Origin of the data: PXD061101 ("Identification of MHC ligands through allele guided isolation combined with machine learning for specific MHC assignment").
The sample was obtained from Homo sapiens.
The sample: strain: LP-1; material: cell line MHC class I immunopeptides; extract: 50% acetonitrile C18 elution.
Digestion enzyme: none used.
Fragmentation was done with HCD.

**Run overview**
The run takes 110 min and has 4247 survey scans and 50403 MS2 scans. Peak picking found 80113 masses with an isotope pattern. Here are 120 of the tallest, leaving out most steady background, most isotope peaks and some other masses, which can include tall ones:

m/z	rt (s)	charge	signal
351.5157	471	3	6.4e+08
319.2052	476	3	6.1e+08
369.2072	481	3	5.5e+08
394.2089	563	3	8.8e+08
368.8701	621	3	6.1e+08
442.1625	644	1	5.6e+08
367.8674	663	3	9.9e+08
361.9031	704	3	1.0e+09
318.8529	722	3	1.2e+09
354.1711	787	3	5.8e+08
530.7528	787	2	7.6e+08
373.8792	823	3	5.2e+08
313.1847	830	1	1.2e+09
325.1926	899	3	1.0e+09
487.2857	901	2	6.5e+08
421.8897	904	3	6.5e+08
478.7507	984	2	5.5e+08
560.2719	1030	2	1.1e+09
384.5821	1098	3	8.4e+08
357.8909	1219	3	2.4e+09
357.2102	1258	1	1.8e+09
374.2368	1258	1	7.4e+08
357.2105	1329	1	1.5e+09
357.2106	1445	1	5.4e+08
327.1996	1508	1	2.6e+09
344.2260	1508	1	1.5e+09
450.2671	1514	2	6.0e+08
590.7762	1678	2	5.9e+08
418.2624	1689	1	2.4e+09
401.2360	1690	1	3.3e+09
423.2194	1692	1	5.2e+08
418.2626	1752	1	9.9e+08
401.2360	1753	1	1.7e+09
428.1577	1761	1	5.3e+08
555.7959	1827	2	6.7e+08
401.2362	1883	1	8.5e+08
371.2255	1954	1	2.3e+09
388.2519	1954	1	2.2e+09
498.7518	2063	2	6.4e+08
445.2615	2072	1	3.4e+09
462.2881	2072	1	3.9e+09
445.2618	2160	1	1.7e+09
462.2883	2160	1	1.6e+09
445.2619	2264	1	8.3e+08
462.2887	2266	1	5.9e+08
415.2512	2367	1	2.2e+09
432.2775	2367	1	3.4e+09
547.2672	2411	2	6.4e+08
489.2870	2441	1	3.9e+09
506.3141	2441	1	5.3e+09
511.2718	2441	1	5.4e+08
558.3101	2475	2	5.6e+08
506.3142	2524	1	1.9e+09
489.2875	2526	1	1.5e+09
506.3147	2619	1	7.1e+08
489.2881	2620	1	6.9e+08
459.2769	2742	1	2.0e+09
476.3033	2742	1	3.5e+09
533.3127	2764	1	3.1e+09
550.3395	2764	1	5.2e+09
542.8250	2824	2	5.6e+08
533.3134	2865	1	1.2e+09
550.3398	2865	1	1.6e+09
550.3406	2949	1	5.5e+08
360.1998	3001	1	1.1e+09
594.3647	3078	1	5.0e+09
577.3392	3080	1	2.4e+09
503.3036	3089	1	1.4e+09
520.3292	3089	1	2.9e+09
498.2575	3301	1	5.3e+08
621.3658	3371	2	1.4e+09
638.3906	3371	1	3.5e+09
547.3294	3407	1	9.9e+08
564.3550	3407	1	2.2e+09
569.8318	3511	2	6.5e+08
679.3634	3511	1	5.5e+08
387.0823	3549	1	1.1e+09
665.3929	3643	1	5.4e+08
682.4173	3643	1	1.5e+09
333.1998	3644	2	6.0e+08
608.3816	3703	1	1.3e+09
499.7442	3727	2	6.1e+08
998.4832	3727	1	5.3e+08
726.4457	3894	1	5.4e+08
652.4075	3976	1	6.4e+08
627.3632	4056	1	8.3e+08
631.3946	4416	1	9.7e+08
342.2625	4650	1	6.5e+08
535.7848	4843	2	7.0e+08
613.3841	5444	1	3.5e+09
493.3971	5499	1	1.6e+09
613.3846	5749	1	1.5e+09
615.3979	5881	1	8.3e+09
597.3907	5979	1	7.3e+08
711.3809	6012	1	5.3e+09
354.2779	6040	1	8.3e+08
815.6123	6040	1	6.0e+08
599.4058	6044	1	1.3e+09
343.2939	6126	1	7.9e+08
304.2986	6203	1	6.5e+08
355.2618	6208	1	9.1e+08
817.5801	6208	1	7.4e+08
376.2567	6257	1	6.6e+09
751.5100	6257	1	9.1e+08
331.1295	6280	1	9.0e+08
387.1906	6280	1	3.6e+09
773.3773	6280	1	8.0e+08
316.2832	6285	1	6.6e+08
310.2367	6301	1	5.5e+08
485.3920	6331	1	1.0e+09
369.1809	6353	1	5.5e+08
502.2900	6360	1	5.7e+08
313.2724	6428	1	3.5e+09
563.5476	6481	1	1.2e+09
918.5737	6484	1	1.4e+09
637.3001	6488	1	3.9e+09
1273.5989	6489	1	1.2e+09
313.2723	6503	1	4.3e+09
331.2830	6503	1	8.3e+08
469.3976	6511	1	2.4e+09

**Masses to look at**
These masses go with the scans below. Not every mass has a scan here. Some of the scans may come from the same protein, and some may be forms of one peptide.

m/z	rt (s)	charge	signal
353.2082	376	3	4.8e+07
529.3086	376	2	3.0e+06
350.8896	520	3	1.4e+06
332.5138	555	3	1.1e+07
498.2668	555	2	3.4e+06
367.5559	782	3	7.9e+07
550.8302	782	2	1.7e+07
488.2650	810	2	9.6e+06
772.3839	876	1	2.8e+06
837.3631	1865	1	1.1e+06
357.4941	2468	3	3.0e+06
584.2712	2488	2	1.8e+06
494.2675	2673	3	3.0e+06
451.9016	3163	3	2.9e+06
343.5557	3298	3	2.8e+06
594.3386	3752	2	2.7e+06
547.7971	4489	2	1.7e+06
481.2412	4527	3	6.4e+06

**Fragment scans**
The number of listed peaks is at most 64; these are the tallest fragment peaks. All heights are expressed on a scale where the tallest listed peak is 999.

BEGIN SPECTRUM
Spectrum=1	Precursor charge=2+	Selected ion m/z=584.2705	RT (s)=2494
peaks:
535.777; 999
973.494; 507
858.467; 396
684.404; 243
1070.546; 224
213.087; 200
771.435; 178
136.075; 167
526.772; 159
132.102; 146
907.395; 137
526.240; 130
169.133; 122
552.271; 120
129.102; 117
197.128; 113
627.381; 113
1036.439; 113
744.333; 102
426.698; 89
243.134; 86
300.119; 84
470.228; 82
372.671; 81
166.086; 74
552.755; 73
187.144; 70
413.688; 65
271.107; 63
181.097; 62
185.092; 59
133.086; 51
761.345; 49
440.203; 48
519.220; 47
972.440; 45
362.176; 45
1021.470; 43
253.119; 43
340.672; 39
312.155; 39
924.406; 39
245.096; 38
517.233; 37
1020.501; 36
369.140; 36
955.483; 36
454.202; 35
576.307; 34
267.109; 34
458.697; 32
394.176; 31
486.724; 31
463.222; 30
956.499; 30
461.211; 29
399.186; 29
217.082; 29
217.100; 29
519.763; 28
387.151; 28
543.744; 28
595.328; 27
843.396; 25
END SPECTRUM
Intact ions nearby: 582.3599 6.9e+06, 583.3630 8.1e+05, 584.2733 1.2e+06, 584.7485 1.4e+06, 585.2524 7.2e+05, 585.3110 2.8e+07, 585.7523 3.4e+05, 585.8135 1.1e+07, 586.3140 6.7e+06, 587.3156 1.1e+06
Peaks accounted for:
| m/z | ion |
|---|---|
| 132.102 | y1 +I |
| 1020.501 | y8 |
| 245.096 | b2 +M(ox)P |
| 744.333 | b6 |
| 372.671 | b6 2+ |
| 907.395 | b7 +Y |
| 454.202 | b7 2+ |
| 1036.439 | b8 +E |
| 243.134 | y2-H2O |
| 181.097 | b2-CH4SO |
| 843.396 | b7-CH4SO |
| 972.440 | b8-CH4SO |
| 217.100 | a2 |
| 552.271 | prec-CH4SO 2+ |
| 136.075 | Imm-Y |
Leading candidate: M(ox)PLRDDYEI
Confidence in the match: 99%
Alternatives: nothing close
Protein: Transcriptional adapter 2-beta (TADA2B, Q86TJ2)

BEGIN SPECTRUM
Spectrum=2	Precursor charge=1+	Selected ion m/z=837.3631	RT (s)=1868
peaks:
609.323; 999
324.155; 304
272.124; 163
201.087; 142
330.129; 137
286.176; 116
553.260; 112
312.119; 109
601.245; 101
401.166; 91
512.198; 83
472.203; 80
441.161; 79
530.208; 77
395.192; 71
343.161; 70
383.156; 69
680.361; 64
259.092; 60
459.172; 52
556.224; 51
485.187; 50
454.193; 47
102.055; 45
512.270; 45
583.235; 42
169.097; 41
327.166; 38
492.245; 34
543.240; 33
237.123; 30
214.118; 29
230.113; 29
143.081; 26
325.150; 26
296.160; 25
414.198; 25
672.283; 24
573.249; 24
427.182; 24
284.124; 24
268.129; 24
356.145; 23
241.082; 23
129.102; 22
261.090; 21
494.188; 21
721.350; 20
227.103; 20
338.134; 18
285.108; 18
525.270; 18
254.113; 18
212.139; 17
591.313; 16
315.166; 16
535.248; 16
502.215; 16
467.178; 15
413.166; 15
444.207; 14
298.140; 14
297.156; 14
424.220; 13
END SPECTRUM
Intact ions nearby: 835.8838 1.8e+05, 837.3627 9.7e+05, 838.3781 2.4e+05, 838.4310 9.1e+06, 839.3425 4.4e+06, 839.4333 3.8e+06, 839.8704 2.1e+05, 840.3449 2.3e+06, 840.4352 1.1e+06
Peaks accounted for:
| m/z | ion |
|---|---|
| 237.123 | y2 +AF |
| 259.092 | b2 +EE |
| 330.129 | b3 +A |
| 459.172 | b4 +E |
| 530.208 | b5 +A |
| 601.245 | b6 +A |
| 672.283 | b7 +A |
| 441.161 | b4-H2O |
| 512.198 | b5-H2O |
| 583.235 | b6-H2O |
| 102.055 | a1 |
| 502.215 | a5 |
| 573.249 | a6 |
Leading candidate: EEAEAAAF
Confidence in the match: 99%
Alternatives: nothing close
Protein: PALM2-AKAP2 fusion protein (PALM2AKAP2, Q9Y2D5) (or a close relative)

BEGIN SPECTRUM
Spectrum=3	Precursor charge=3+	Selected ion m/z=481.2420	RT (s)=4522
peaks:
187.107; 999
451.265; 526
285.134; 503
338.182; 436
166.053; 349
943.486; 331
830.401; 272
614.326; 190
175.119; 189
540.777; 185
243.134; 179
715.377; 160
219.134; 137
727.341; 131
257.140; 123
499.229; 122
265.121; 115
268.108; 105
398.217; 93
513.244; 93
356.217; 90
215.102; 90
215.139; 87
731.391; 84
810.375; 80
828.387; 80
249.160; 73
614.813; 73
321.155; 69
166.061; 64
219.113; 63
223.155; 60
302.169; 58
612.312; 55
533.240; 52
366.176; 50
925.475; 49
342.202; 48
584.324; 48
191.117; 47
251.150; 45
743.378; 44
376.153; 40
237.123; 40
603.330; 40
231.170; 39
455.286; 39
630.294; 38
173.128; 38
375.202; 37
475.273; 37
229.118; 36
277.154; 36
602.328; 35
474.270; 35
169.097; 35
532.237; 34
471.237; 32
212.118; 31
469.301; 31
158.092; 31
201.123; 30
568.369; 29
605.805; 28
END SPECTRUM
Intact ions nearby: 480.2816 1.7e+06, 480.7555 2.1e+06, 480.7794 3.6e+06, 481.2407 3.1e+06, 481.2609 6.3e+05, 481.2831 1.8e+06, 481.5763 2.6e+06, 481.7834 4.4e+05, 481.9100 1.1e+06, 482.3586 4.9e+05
Peaks accounted for: nothing assigned
Leading candidate: no peptide assigned

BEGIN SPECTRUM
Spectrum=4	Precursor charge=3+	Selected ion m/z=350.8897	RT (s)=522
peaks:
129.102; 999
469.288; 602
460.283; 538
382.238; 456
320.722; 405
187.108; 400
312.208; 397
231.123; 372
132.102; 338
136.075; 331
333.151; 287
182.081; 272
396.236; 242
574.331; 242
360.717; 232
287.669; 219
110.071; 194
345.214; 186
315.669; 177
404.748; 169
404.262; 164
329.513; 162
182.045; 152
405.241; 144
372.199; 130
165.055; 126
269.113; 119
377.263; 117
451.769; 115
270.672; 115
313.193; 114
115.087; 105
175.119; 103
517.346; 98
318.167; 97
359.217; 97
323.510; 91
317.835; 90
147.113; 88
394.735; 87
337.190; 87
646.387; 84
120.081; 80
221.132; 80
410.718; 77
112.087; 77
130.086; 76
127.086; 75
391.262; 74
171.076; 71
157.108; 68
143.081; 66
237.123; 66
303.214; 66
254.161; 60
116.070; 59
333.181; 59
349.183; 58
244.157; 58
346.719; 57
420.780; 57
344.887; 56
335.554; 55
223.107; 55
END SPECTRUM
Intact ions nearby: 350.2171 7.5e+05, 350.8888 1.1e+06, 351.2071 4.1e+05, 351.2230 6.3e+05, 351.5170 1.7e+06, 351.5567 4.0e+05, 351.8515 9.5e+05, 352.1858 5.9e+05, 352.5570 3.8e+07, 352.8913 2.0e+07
Peaks accounted for:
| m/z | ion |
|---|---|
| 132.102 | y1 +L |
| 254.161 | b2 +RP |
| 360.717 | b6 2+ |
| 396.236 | b7 2+ +A |
| 460.283 | b8 2+ +K |
| 451.769 | b8-NH3 2+ |
| 344.887 | prec-H2O 3+ |
| 345.214 | prec-NH3 3+ |
| 112.087 | Imm-R-NH3 |
Leading candidate: RPRPVNAKL
Confidence in the match: 95%
Alternatives: nothing close
Protein: Phospholipid-transporting ATPase ABCA1 (ABCA1, O95477)

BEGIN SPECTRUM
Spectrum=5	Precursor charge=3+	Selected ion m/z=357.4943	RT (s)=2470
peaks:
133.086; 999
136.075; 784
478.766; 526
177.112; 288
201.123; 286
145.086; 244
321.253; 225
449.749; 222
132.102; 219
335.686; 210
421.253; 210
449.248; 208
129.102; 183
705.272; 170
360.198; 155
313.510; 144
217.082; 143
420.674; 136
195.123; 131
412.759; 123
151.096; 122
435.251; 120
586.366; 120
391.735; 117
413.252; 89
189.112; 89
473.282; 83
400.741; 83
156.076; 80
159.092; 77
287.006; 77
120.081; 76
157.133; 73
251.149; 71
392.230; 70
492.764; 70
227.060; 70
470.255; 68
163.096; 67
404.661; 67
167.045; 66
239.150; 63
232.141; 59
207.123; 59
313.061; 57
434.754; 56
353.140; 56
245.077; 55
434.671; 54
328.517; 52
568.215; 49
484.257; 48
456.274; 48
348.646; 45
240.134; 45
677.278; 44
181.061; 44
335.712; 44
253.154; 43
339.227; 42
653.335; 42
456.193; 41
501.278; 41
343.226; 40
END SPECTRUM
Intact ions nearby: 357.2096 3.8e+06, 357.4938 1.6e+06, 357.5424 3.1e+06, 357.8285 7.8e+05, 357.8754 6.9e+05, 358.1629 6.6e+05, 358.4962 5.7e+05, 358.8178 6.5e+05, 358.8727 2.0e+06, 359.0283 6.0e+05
Peaks accounted for:
| m/z | ion |
|---|---|
| 132.102 | y1 +L |
| 245.077 | b2 +DE |
| 568.215 | b4 +WH |
| 705.272 | b5 +H |
| 353.140 | b5 2+ |
| 434.671 | b6 2+ +Y |
| 217.082 | a2 |
| 677.278 | a5 |
| 136.075 | Imm-Y |
| 159.092 | Imm-W |
Leading candidate: DEWHHYAL
Confidence in the match: 95%
Alternatives: nothing close
Protein: Calsyntenin-3 (CLSTN3, Q9BQT9)

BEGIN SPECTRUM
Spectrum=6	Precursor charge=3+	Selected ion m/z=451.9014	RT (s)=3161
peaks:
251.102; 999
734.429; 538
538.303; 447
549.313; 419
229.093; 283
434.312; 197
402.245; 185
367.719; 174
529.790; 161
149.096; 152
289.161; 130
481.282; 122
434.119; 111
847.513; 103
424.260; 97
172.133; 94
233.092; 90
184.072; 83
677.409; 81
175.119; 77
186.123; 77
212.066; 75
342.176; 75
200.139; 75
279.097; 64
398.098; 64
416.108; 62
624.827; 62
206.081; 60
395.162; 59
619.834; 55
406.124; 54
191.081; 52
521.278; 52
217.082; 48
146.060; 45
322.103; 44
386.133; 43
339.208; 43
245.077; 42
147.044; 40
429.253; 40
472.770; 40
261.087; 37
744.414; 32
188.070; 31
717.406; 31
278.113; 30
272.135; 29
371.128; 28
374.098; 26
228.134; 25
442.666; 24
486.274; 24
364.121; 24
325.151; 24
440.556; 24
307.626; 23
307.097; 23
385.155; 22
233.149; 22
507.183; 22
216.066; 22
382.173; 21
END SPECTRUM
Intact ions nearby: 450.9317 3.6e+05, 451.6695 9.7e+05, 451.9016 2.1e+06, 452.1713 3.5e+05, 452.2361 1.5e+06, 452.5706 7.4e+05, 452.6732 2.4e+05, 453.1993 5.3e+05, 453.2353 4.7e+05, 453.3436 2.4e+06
Peaks accounted for:
| m/z | ion |
|---|---|
| 175.119 | y1 +R |
| 289.161 | y2 +N |
| 402.245 | y3 +L |
| 549.313 | y4 +F |
| 677.409 | y5 +K |
| 339.208 | y5 2+ |
| 734.429 | y6 +G |
| 367.719 | y6 2+ |
| 847.513 | y7 +I |
| 424.260 | y7 2+ |
| 481.282 | y8 2+ +N |
| 538.303 | y9 2+ +N |
| 619.834 | y10 2+ +Y |
| 279.097 | b2 +DY |
| 507.183 | b4 +NN |
| 272.135 | y2-NH3 |
| 717.406 | y6-NH3 |
| 472.770 | y8-NH3 2+ |
| 529.790 | y9-NH3 2+ |
| 261.087 | b2-H2O |
| 251.102 | a2 |
| 186.123 | GK internal |
| 200.139 | NI-CO internal |
| 228.134 | NI internal |
| 229.093 | NN internal |
| 278.113 | YN internal |
| 342.176 | NNI internal |
Leading candidate: DYNNIGKFLNR
Confidence in the match: 99%
Alternatives: nothing close
Protein: Protein strawberry notch homolog 1 (SBNO1, A3KN83)

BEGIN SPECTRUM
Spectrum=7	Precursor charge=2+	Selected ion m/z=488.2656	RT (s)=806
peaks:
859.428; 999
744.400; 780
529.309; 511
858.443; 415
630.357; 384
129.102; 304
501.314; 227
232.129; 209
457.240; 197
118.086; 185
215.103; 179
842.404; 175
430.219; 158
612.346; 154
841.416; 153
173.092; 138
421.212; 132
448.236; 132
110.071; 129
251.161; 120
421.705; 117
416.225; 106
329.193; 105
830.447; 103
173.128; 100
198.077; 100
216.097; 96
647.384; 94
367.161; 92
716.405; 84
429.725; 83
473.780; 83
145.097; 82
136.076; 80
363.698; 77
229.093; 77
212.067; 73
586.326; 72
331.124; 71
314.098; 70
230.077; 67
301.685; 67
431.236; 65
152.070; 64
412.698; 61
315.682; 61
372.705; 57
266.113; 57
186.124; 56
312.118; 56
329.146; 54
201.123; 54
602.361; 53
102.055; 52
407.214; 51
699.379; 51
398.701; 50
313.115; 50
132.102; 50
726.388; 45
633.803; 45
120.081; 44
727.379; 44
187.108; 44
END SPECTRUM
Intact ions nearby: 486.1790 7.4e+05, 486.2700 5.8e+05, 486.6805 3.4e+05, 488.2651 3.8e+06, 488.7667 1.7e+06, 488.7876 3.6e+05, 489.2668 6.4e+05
Peaks accounted for:
| m/z | ion |
|---|---|
| 118.086 | y1 +V |
| 232.129 | y2 +N |
| 173.092 | b2 +AT |
| 329.193 | b3 +R |
| 416.225 | b4 +S |
| 529.309 | b5 +I |
| 630.357 | b6 +T |
| 315.682 | b6 2+ |
| 744.400 | b7 +N |
| 372.705 | b7 2+ |
| 858.443 | b8 +N |
| 429.725 | b8 2+ |
| 215.103 | y2-NH3 |
| 329.146 | y3-NH3 |
| 612.346 | b6-H2O |
| 726.388 | b7-H2O |
| 727.379 | b7-NH3 |
| 363.698 | b7-H2O 2+ |
| 841.416 | b8-NH3 |
| 421.212 | b8-NH3 2+ |
| 145.097 | a2 |
| 501.314 | a5 |
| 602.361 | a6 |
| 716.405 | a7 |
| 830.447 | a8 |
| 173.128 | SI-CO internal |
| 201.123 | SI internal |
| 216.097 | TN internal |
| 229.093 | NN internal |
Leading candidate: ATRSITNNV
Confidence in the match: 99%
Alternatives: nothing close
Protein: Kinesin-like protein KIF20B (KIF20B, Q96Q89)

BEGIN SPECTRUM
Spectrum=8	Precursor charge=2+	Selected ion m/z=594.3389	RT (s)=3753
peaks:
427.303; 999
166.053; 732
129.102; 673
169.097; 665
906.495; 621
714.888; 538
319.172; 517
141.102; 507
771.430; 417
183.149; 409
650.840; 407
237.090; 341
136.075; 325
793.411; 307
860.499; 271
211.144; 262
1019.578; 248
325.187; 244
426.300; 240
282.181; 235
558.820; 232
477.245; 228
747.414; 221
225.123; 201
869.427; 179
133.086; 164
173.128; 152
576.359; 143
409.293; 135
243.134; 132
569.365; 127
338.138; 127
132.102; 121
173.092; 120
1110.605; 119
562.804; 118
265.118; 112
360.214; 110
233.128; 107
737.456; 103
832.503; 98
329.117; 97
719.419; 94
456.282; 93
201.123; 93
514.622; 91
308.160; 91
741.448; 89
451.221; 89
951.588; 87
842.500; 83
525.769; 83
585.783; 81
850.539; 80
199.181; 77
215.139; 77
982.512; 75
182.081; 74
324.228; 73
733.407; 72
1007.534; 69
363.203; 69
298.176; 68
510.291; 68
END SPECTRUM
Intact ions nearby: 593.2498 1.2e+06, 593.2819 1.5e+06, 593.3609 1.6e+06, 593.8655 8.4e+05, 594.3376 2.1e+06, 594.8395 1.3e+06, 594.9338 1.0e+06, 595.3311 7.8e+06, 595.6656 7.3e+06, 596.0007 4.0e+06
Peaks accounted for:
| m/z | ion |
|---|---|
| 166.053 | y1 +M(ox) |
| 237.090 | y2 +A |
| 338.138 | y3 +T |
| 451.221 | y4 +L |
| 793.411 | y7 +DKV |
| 906.495 | y8 +L |
| 1019.578 | y9 +I |
| 558.820 | y10 2+ +P |
| 169.097 | b2 +AP |
| 282.181 | b3 +I |
| 510.291 | b5 +LD |
| 737.456 | b7 +KV |
| 850.539 | b8 +L |
| 951.588 | b9 +T |
| 173.092 | y2-CH4SO |
| 842.500 | y8-CH4SO |
| 141.102 | a2 |
| 324.228 | PIL internal |
| 456.282 | LDKV internal |
Leading candidate: APILDKVLTAM(ox)
Confidence in the match: 99%
Alternatives: nothing close
Protein: Leupaxin (LPXN, O60711)

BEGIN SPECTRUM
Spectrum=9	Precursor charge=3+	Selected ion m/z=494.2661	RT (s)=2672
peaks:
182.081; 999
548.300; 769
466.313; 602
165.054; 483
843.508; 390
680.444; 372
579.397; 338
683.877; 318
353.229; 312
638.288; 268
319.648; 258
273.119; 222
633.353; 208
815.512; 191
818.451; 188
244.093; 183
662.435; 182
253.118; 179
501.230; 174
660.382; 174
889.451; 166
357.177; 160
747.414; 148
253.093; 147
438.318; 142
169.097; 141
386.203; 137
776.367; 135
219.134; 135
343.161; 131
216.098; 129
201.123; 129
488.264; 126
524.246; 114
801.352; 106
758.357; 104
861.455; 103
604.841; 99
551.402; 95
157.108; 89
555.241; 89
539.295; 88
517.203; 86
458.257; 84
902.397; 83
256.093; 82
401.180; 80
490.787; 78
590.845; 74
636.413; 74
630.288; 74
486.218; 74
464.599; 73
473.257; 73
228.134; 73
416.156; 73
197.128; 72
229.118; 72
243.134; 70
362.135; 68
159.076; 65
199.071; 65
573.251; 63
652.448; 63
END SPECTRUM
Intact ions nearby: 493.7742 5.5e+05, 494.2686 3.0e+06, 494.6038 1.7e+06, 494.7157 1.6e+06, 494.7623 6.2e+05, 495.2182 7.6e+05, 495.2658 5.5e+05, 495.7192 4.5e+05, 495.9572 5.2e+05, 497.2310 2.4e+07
Peaks accounted for: nothing assigned
Leading candidate: unidentified

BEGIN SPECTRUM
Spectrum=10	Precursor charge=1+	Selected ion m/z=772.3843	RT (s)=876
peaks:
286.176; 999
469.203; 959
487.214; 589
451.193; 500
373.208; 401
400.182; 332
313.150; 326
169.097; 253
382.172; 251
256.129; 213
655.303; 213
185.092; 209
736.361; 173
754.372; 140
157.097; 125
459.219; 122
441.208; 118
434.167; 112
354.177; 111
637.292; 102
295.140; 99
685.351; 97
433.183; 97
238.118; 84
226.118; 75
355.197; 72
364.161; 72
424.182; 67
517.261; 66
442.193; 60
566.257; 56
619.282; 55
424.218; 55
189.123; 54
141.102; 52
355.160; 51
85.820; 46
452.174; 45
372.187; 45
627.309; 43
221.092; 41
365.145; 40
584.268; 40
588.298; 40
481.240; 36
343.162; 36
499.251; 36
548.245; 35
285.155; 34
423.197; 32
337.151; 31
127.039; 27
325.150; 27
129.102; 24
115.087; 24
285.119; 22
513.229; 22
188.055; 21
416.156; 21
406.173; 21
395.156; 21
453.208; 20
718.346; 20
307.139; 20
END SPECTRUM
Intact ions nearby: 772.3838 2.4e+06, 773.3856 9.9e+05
Peaks accounted for:
| m/z | ion |
|---|---|
| 189.123 | y2 +AV |
| 286.176 | y3 +P |
| 373.208 | y4 +S |
| 517.261 | y6 +GS |
| 588.298 | y7 +A |
| 685.351 | y8 +P |
| 185.092 | b2 +SP |
| 256.129 | b3 +A |
| 313.150 | b4 +G |
| 400.182 | b5 +S |
| 487.214 | b6 +S |
| 584.268 | b7 +P |
| 655.303 | b8 +A |
| 355.197 | y4-H2O |
| 499.251 | y6-H2O |
| 295.140 | b4-H2O |
| 382.172 | b5-H2O |
| 469.203 | b6-H2O |
| 566.257 | b7-H2O |
| 637.292 | b8-H2O |
| 157.097 | a2 |
| 285.155 | a4 |
| 372.187 | a5 |
| 459.219 | a6 |
| 627.309 | a8 |
| 754.372 | prec-H2O |
| 141.102 | PA-CO internal |
| 169.097 | PA internal |
| 226.118 | PAG internal |
| 343.162 | SSPA internal |
Leading candidate: SPAGSSPAV
Confidence in the match: 99%
Alternatives: nothing close
Protein: Treacle protein (TCOF1, Q13428)

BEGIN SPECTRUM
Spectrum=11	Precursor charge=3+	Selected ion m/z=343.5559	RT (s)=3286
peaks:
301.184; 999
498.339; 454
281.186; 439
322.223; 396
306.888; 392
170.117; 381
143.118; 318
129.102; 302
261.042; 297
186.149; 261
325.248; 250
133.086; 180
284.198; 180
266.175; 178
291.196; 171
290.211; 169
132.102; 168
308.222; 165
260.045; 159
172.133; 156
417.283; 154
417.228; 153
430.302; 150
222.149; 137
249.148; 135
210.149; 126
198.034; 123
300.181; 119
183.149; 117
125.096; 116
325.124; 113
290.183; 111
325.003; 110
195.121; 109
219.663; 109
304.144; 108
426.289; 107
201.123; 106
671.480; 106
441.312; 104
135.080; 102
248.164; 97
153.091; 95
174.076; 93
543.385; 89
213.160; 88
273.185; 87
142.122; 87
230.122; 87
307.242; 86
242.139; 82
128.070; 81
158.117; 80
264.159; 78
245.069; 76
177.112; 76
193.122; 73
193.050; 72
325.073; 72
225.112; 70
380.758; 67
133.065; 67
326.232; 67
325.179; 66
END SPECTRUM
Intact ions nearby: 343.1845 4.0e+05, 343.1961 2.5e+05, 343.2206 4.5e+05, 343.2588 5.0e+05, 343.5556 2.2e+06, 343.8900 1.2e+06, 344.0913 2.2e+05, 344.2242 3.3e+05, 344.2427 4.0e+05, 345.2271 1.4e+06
Peaks accounted for:
| m/z | ion |
|---|---|
| 132.102 | y1 +L |
| 430.302 | y4 +KIG |
| 543.385 | y5 +L |
| 671.480 | y6 +K |
| 441.312 | y8 2+ +PI |
| 300.181 | b5 2+ |
| 284.198 | y3-H2O |
| 322.223 | prec-CH4SO 3+ |
Leading candidate: M(ox)PIKLKIGL
Confidence in the match: 90%
Alternatives: nothing close
Protein: Protein strawberry notch homolog 1 (SBNO1, A3KN83)

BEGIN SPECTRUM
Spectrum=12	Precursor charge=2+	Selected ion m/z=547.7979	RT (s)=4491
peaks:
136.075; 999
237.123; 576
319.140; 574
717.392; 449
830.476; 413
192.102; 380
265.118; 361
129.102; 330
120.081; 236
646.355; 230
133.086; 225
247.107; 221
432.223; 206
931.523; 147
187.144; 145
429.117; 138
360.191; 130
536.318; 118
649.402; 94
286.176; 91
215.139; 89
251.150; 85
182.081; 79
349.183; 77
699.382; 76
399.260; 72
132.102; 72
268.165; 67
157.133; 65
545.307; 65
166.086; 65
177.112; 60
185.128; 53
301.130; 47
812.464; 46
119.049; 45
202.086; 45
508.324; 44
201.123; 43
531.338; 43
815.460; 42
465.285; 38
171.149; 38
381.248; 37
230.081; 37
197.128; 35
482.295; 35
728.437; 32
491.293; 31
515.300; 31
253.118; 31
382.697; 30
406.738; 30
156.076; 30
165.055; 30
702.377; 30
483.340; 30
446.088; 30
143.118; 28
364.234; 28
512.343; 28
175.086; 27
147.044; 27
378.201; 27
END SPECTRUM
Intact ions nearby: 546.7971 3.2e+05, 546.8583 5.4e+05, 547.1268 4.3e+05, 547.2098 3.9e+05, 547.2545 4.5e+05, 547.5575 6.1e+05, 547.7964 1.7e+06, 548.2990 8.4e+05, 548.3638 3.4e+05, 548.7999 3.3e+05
Peaks accounted for:
| m/z | ion |
|---|---|
| 182.081 | y1 +Y |
| 319.140 | y2 +H |
| 432.223 | y3 +L |
| 545.307 | y4 +I |
| 646.355 | y5 +T |
| 717.392 | y6 +A |
| 830.476 | y7 +I |
| 931.523 | y8 +T |
| 265.118 | b2 +YT |
| 378.201 | b3 +I |
| 301.130 | y2-H2O |
| 699.382 | y6-H2O |
| 812.464 | y7-H2O |
| 406.738 | y7-H2O 2+ |
| 247.107 | b2-H2O |
| 360.191 | b3-H2O |
| 237.123 | a2 |
| 157.133 | IA-CO internal |
| 185.128 | IA internal |
| 187.144 | TI-CO internal |
| 197.128 | TI-H2O internal |
| 215.139 | TI internal |
| 251.150 | LH internal |
| 268.165 | TIA-H2O internal |
| 286.176 | TIA internal |
| 364.234 | ILH internal |
| 399.260 | IATI internal |
| 465.285 | TILH internal |
| 136.075 | Imm-Y |
Leading candidate: YTIATILHY
Confidence in the match: 99%
Alternatives: nothing close
Protein: Cholesterol transporter ABCA5 (ABCA5, Q8WWZ7)

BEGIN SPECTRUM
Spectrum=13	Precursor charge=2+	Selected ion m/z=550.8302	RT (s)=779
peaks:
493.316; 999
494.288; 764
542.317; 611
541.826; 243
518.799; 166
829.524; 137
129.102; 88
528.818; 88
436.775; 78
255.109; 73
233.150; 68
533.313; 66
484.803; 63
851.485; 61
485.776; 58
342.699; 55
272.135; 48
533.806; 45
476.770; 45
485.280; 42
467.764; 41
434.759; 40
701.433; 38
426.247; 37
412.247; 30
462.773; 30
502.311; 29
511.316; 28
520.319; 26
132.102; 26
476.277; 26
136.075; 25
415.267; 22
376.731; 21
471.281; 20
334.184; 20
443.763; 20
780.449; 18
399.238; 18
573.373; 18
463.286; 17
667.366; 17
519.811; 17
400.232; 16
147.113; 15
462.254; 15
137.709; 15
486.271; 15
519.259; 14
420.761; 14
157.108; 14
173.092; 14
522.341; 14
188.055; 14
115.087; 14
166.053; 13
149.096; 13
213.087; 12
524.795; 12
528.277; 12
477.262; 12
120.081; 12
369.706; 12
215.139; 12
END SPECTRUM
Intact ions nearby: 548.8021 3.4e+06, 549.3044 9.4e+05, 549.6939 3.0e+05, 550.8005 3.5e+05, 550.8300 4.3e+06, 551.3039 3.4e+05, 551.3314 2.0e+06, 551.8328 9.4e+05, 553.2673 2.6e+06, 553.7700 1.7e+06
Peaks accounted for:
| m/z | ion |
|---|---|
| 132.102 | y1 +L |
| 233.150 | y2 +T |
| 573.373 | y5 +RLA |
| 701.433 | y6 +Q |
| 829.524 | y7 +K |
| 415.267 | y7 2+ |
| 493.316 | y8 2+ +R |
| 272.135 | b2 +DR |
| 400.232 | b3 +K |
| 342.699 | b5 2+ +QR |
| 399.238 | b6 2+ +L |
| 434.759 | b7 2+ +A |
| 485.280 | b8 2+ +T |
| 215.139 | y2-H2O |
| 484.803 | y8-NH3 2+ |
| 255.109 | b2-NH3 |
| 667.366 | b5-NH3 |
| 334.184 | b5-NH3 2+ |
| 780.449 | b6-NH3 |
| 851.485 | b7-NH3 |
| 426.247 | b7-NH3 2+ |
| 476.277 | b8-H2O 2+ |
| 476.770 | b8-NH3 2+ |
| 541.826 | prec-H2O 2+ |
| 542.317 | prec-NH3 2+ |
| 173.092 | AT internal |
Leading candidate: DRKQRLATL
Confidence in the match: 99%
Alternatives: nothing close
Protein: DNA repair protein RAD51 homolog 3 (RAD51C, O43502)

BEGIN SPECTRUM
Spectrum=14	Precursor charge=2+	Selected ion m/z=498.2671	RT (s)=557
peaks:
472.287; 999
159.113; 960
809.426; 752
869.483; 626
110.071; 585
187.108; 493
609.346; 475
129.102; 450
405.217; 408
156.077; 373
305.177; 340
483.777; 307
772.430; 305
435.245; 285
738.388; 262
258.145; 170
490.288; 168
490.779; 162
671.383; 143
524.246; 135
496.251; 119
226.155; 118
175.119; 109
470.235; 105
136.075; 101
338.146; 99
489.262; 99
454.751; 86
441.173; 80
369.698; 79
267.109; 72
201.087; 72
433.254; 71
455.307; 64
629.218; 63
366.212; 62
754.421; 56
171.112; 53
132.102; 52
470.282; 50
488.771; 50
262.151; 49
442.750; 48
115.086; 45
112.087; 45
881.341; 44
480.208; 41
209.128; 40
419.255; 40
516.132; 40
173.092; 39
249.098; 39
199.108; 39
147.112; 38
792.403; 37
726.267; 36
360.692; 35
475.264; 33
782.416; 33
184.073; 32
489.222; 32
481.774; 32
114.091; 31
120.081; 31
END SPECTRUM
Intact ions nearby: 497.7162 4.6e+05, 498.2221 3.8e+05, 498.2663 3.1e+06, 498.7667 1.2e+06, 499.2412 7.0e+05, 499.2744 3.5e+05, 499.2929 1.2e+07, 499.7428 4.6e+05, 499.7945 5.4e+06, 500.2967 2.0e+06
Peaks accounted for:
| m/z | ion |
|---|---|
| 175.119 | y1 +R |
| 262.151 | y2 +S |
| 472.287 | y4 +PL |
| 609.346 | y5 +H |
| 305.177 | y5 2+ |
| 738.388 | y6 +E |
| 369.698 | y6 2+ |
| 809.426 | y7 +A |
| 405.217 | y7 2+ |
| 454.751 | y8 2+ +V |
| 187.108 | b2 +SV |
| 258.145 | b3 +A |
| 524.246 | b5 +EH |
| 360.692 | y6-H2O 2+ |
| 792.403 | y7-NH3 |
| 159.113 | a2 |
| 496.251 | a5 |
| 489.262 | prec-H2O 2+ |
| 171.112 | VA internal |
| 173.092 | AE-CO internal |
| 201.087 | AE internal |
| 249.098 | EH-H2O internal |
| 267.109 | EH internal |
| 338.146 | AEH internal |
| 110.071 | Imm-H |
| 112.087 | Imm-R-NH3 |
Leading candidate: SVAEHPLSR
Confidence in the match: 99%
Alternatives: nothing close
Protein: Nucleolar pre-ribosomal-associated protein 1 (URB1, O60287)

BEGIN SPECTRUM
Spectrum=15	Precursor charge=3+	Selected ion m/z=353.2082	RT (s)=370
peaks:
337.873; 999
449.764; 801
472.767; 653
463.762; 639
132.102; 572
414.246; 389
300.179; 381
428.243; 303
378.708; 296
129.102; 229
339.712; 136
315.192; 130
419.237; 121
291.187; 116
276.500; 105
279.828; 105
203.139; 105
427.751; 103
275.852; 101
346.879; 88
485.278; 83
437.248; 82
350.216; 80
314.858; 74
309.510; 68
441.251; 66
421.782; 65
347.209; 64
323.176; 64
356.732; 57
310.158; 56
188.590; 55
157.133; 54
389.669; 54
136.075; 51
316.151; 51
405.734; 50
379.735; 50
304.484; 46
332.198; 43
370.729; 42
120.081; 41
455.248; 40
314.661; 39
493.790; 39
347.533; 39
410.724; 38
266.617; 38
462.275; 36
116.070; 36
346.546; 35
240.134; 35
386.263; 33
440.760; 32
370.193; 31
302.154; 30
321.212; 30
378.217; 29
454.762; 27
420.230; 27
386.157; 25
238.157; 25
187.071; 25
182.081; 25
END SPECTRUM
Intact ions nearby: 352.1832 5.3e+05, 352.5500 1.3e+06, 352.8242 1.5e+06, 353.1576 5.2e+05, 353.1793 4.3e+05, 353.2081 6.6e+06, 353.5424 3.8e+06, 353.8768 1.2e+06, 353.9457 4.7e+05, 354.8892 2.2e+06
Peaks accounted for:
| m/z | ion |
|---|---|
| 132.102 | y1 +L |
| 203.139 | y2 +A |
| 291.187 | y7 3+ |
| 493.790 | y8 2+ +D |
| 187.071 | b2 +AD |
| 314.661 | b5 2+ +RER |
| 378.708 | b6 2+ +K |
| 428.243 | b7 2+ +V |
| 463.762 | b8 2+ +A |
| 485.278 | y8-NH3 2+ |
| 370.193 | b6-NH3 2+ |
| 419.237 | b7-H2O 2+ |
| 455.248 | b8-NH3 2+ |
| 347.533 | prec-NH3 3+ |
| 414.246 | ERK internal |
Leading candidate: ADRERKVAL
Confidence in the match: 99%
Alternatives: nothing close
Protein: Leukocyte receptor cluster member 8 (LENG8, Q96PV6)

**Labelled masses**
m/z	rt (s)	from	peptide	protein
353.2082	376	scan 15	ADRERKVAL	LENG8
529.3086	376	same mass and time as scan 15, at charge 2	ADRERKVAL	LENG8
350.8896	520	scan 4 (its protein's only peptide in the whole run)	RPRPVNAKL	ABCA1 (rests on one peptide)
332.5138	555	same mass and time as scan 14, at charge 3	SVAEHPLSR	URB1
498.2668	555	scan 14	SVAEHPLSR	URB1
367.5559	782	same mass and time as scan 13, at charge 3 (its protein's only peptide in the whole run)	DRKQRLATL	RAD51C (rests on one peptide)
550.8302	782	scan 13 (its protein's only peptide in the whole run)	DRKQRLATL	RAD51C (rests on one peptide)
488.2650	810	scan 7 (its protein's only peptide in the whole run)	ATRSITNNV	KIF20B (rests on one peptide)
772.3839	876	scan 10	SPAGSSPAV	TCOF1
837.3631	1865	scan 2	EEAEAAAF	PALM2AKAP2 (or a close relative)
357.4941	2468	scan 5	DEWHHYAL	CLSTN3
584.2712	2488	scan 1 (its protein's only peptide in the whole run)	M(ox)PLRDDYEI	TADA2B (rests on one peptide)
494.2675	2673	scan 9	unlabelled	-
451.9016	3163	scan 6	DYNNIGKFLNR	SBNO1
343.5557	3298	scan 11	M(ox)PIKLKIGL	SBNO1
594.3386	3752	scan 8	APILDKVLTAM(ox)	LPXN
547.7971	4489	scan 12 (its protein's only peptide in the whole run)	YTIATILHY	ABCA5 (rests on one peptide)
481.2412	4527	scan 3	unlabelled	-

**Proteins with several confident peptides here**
- Scans 6 and 11: 2 peptides of Protein strawberry notch homolog 1 (SBNO1, A3KN83). These scans cover residues 246-254 and 1099-1109 of its 1393 residues.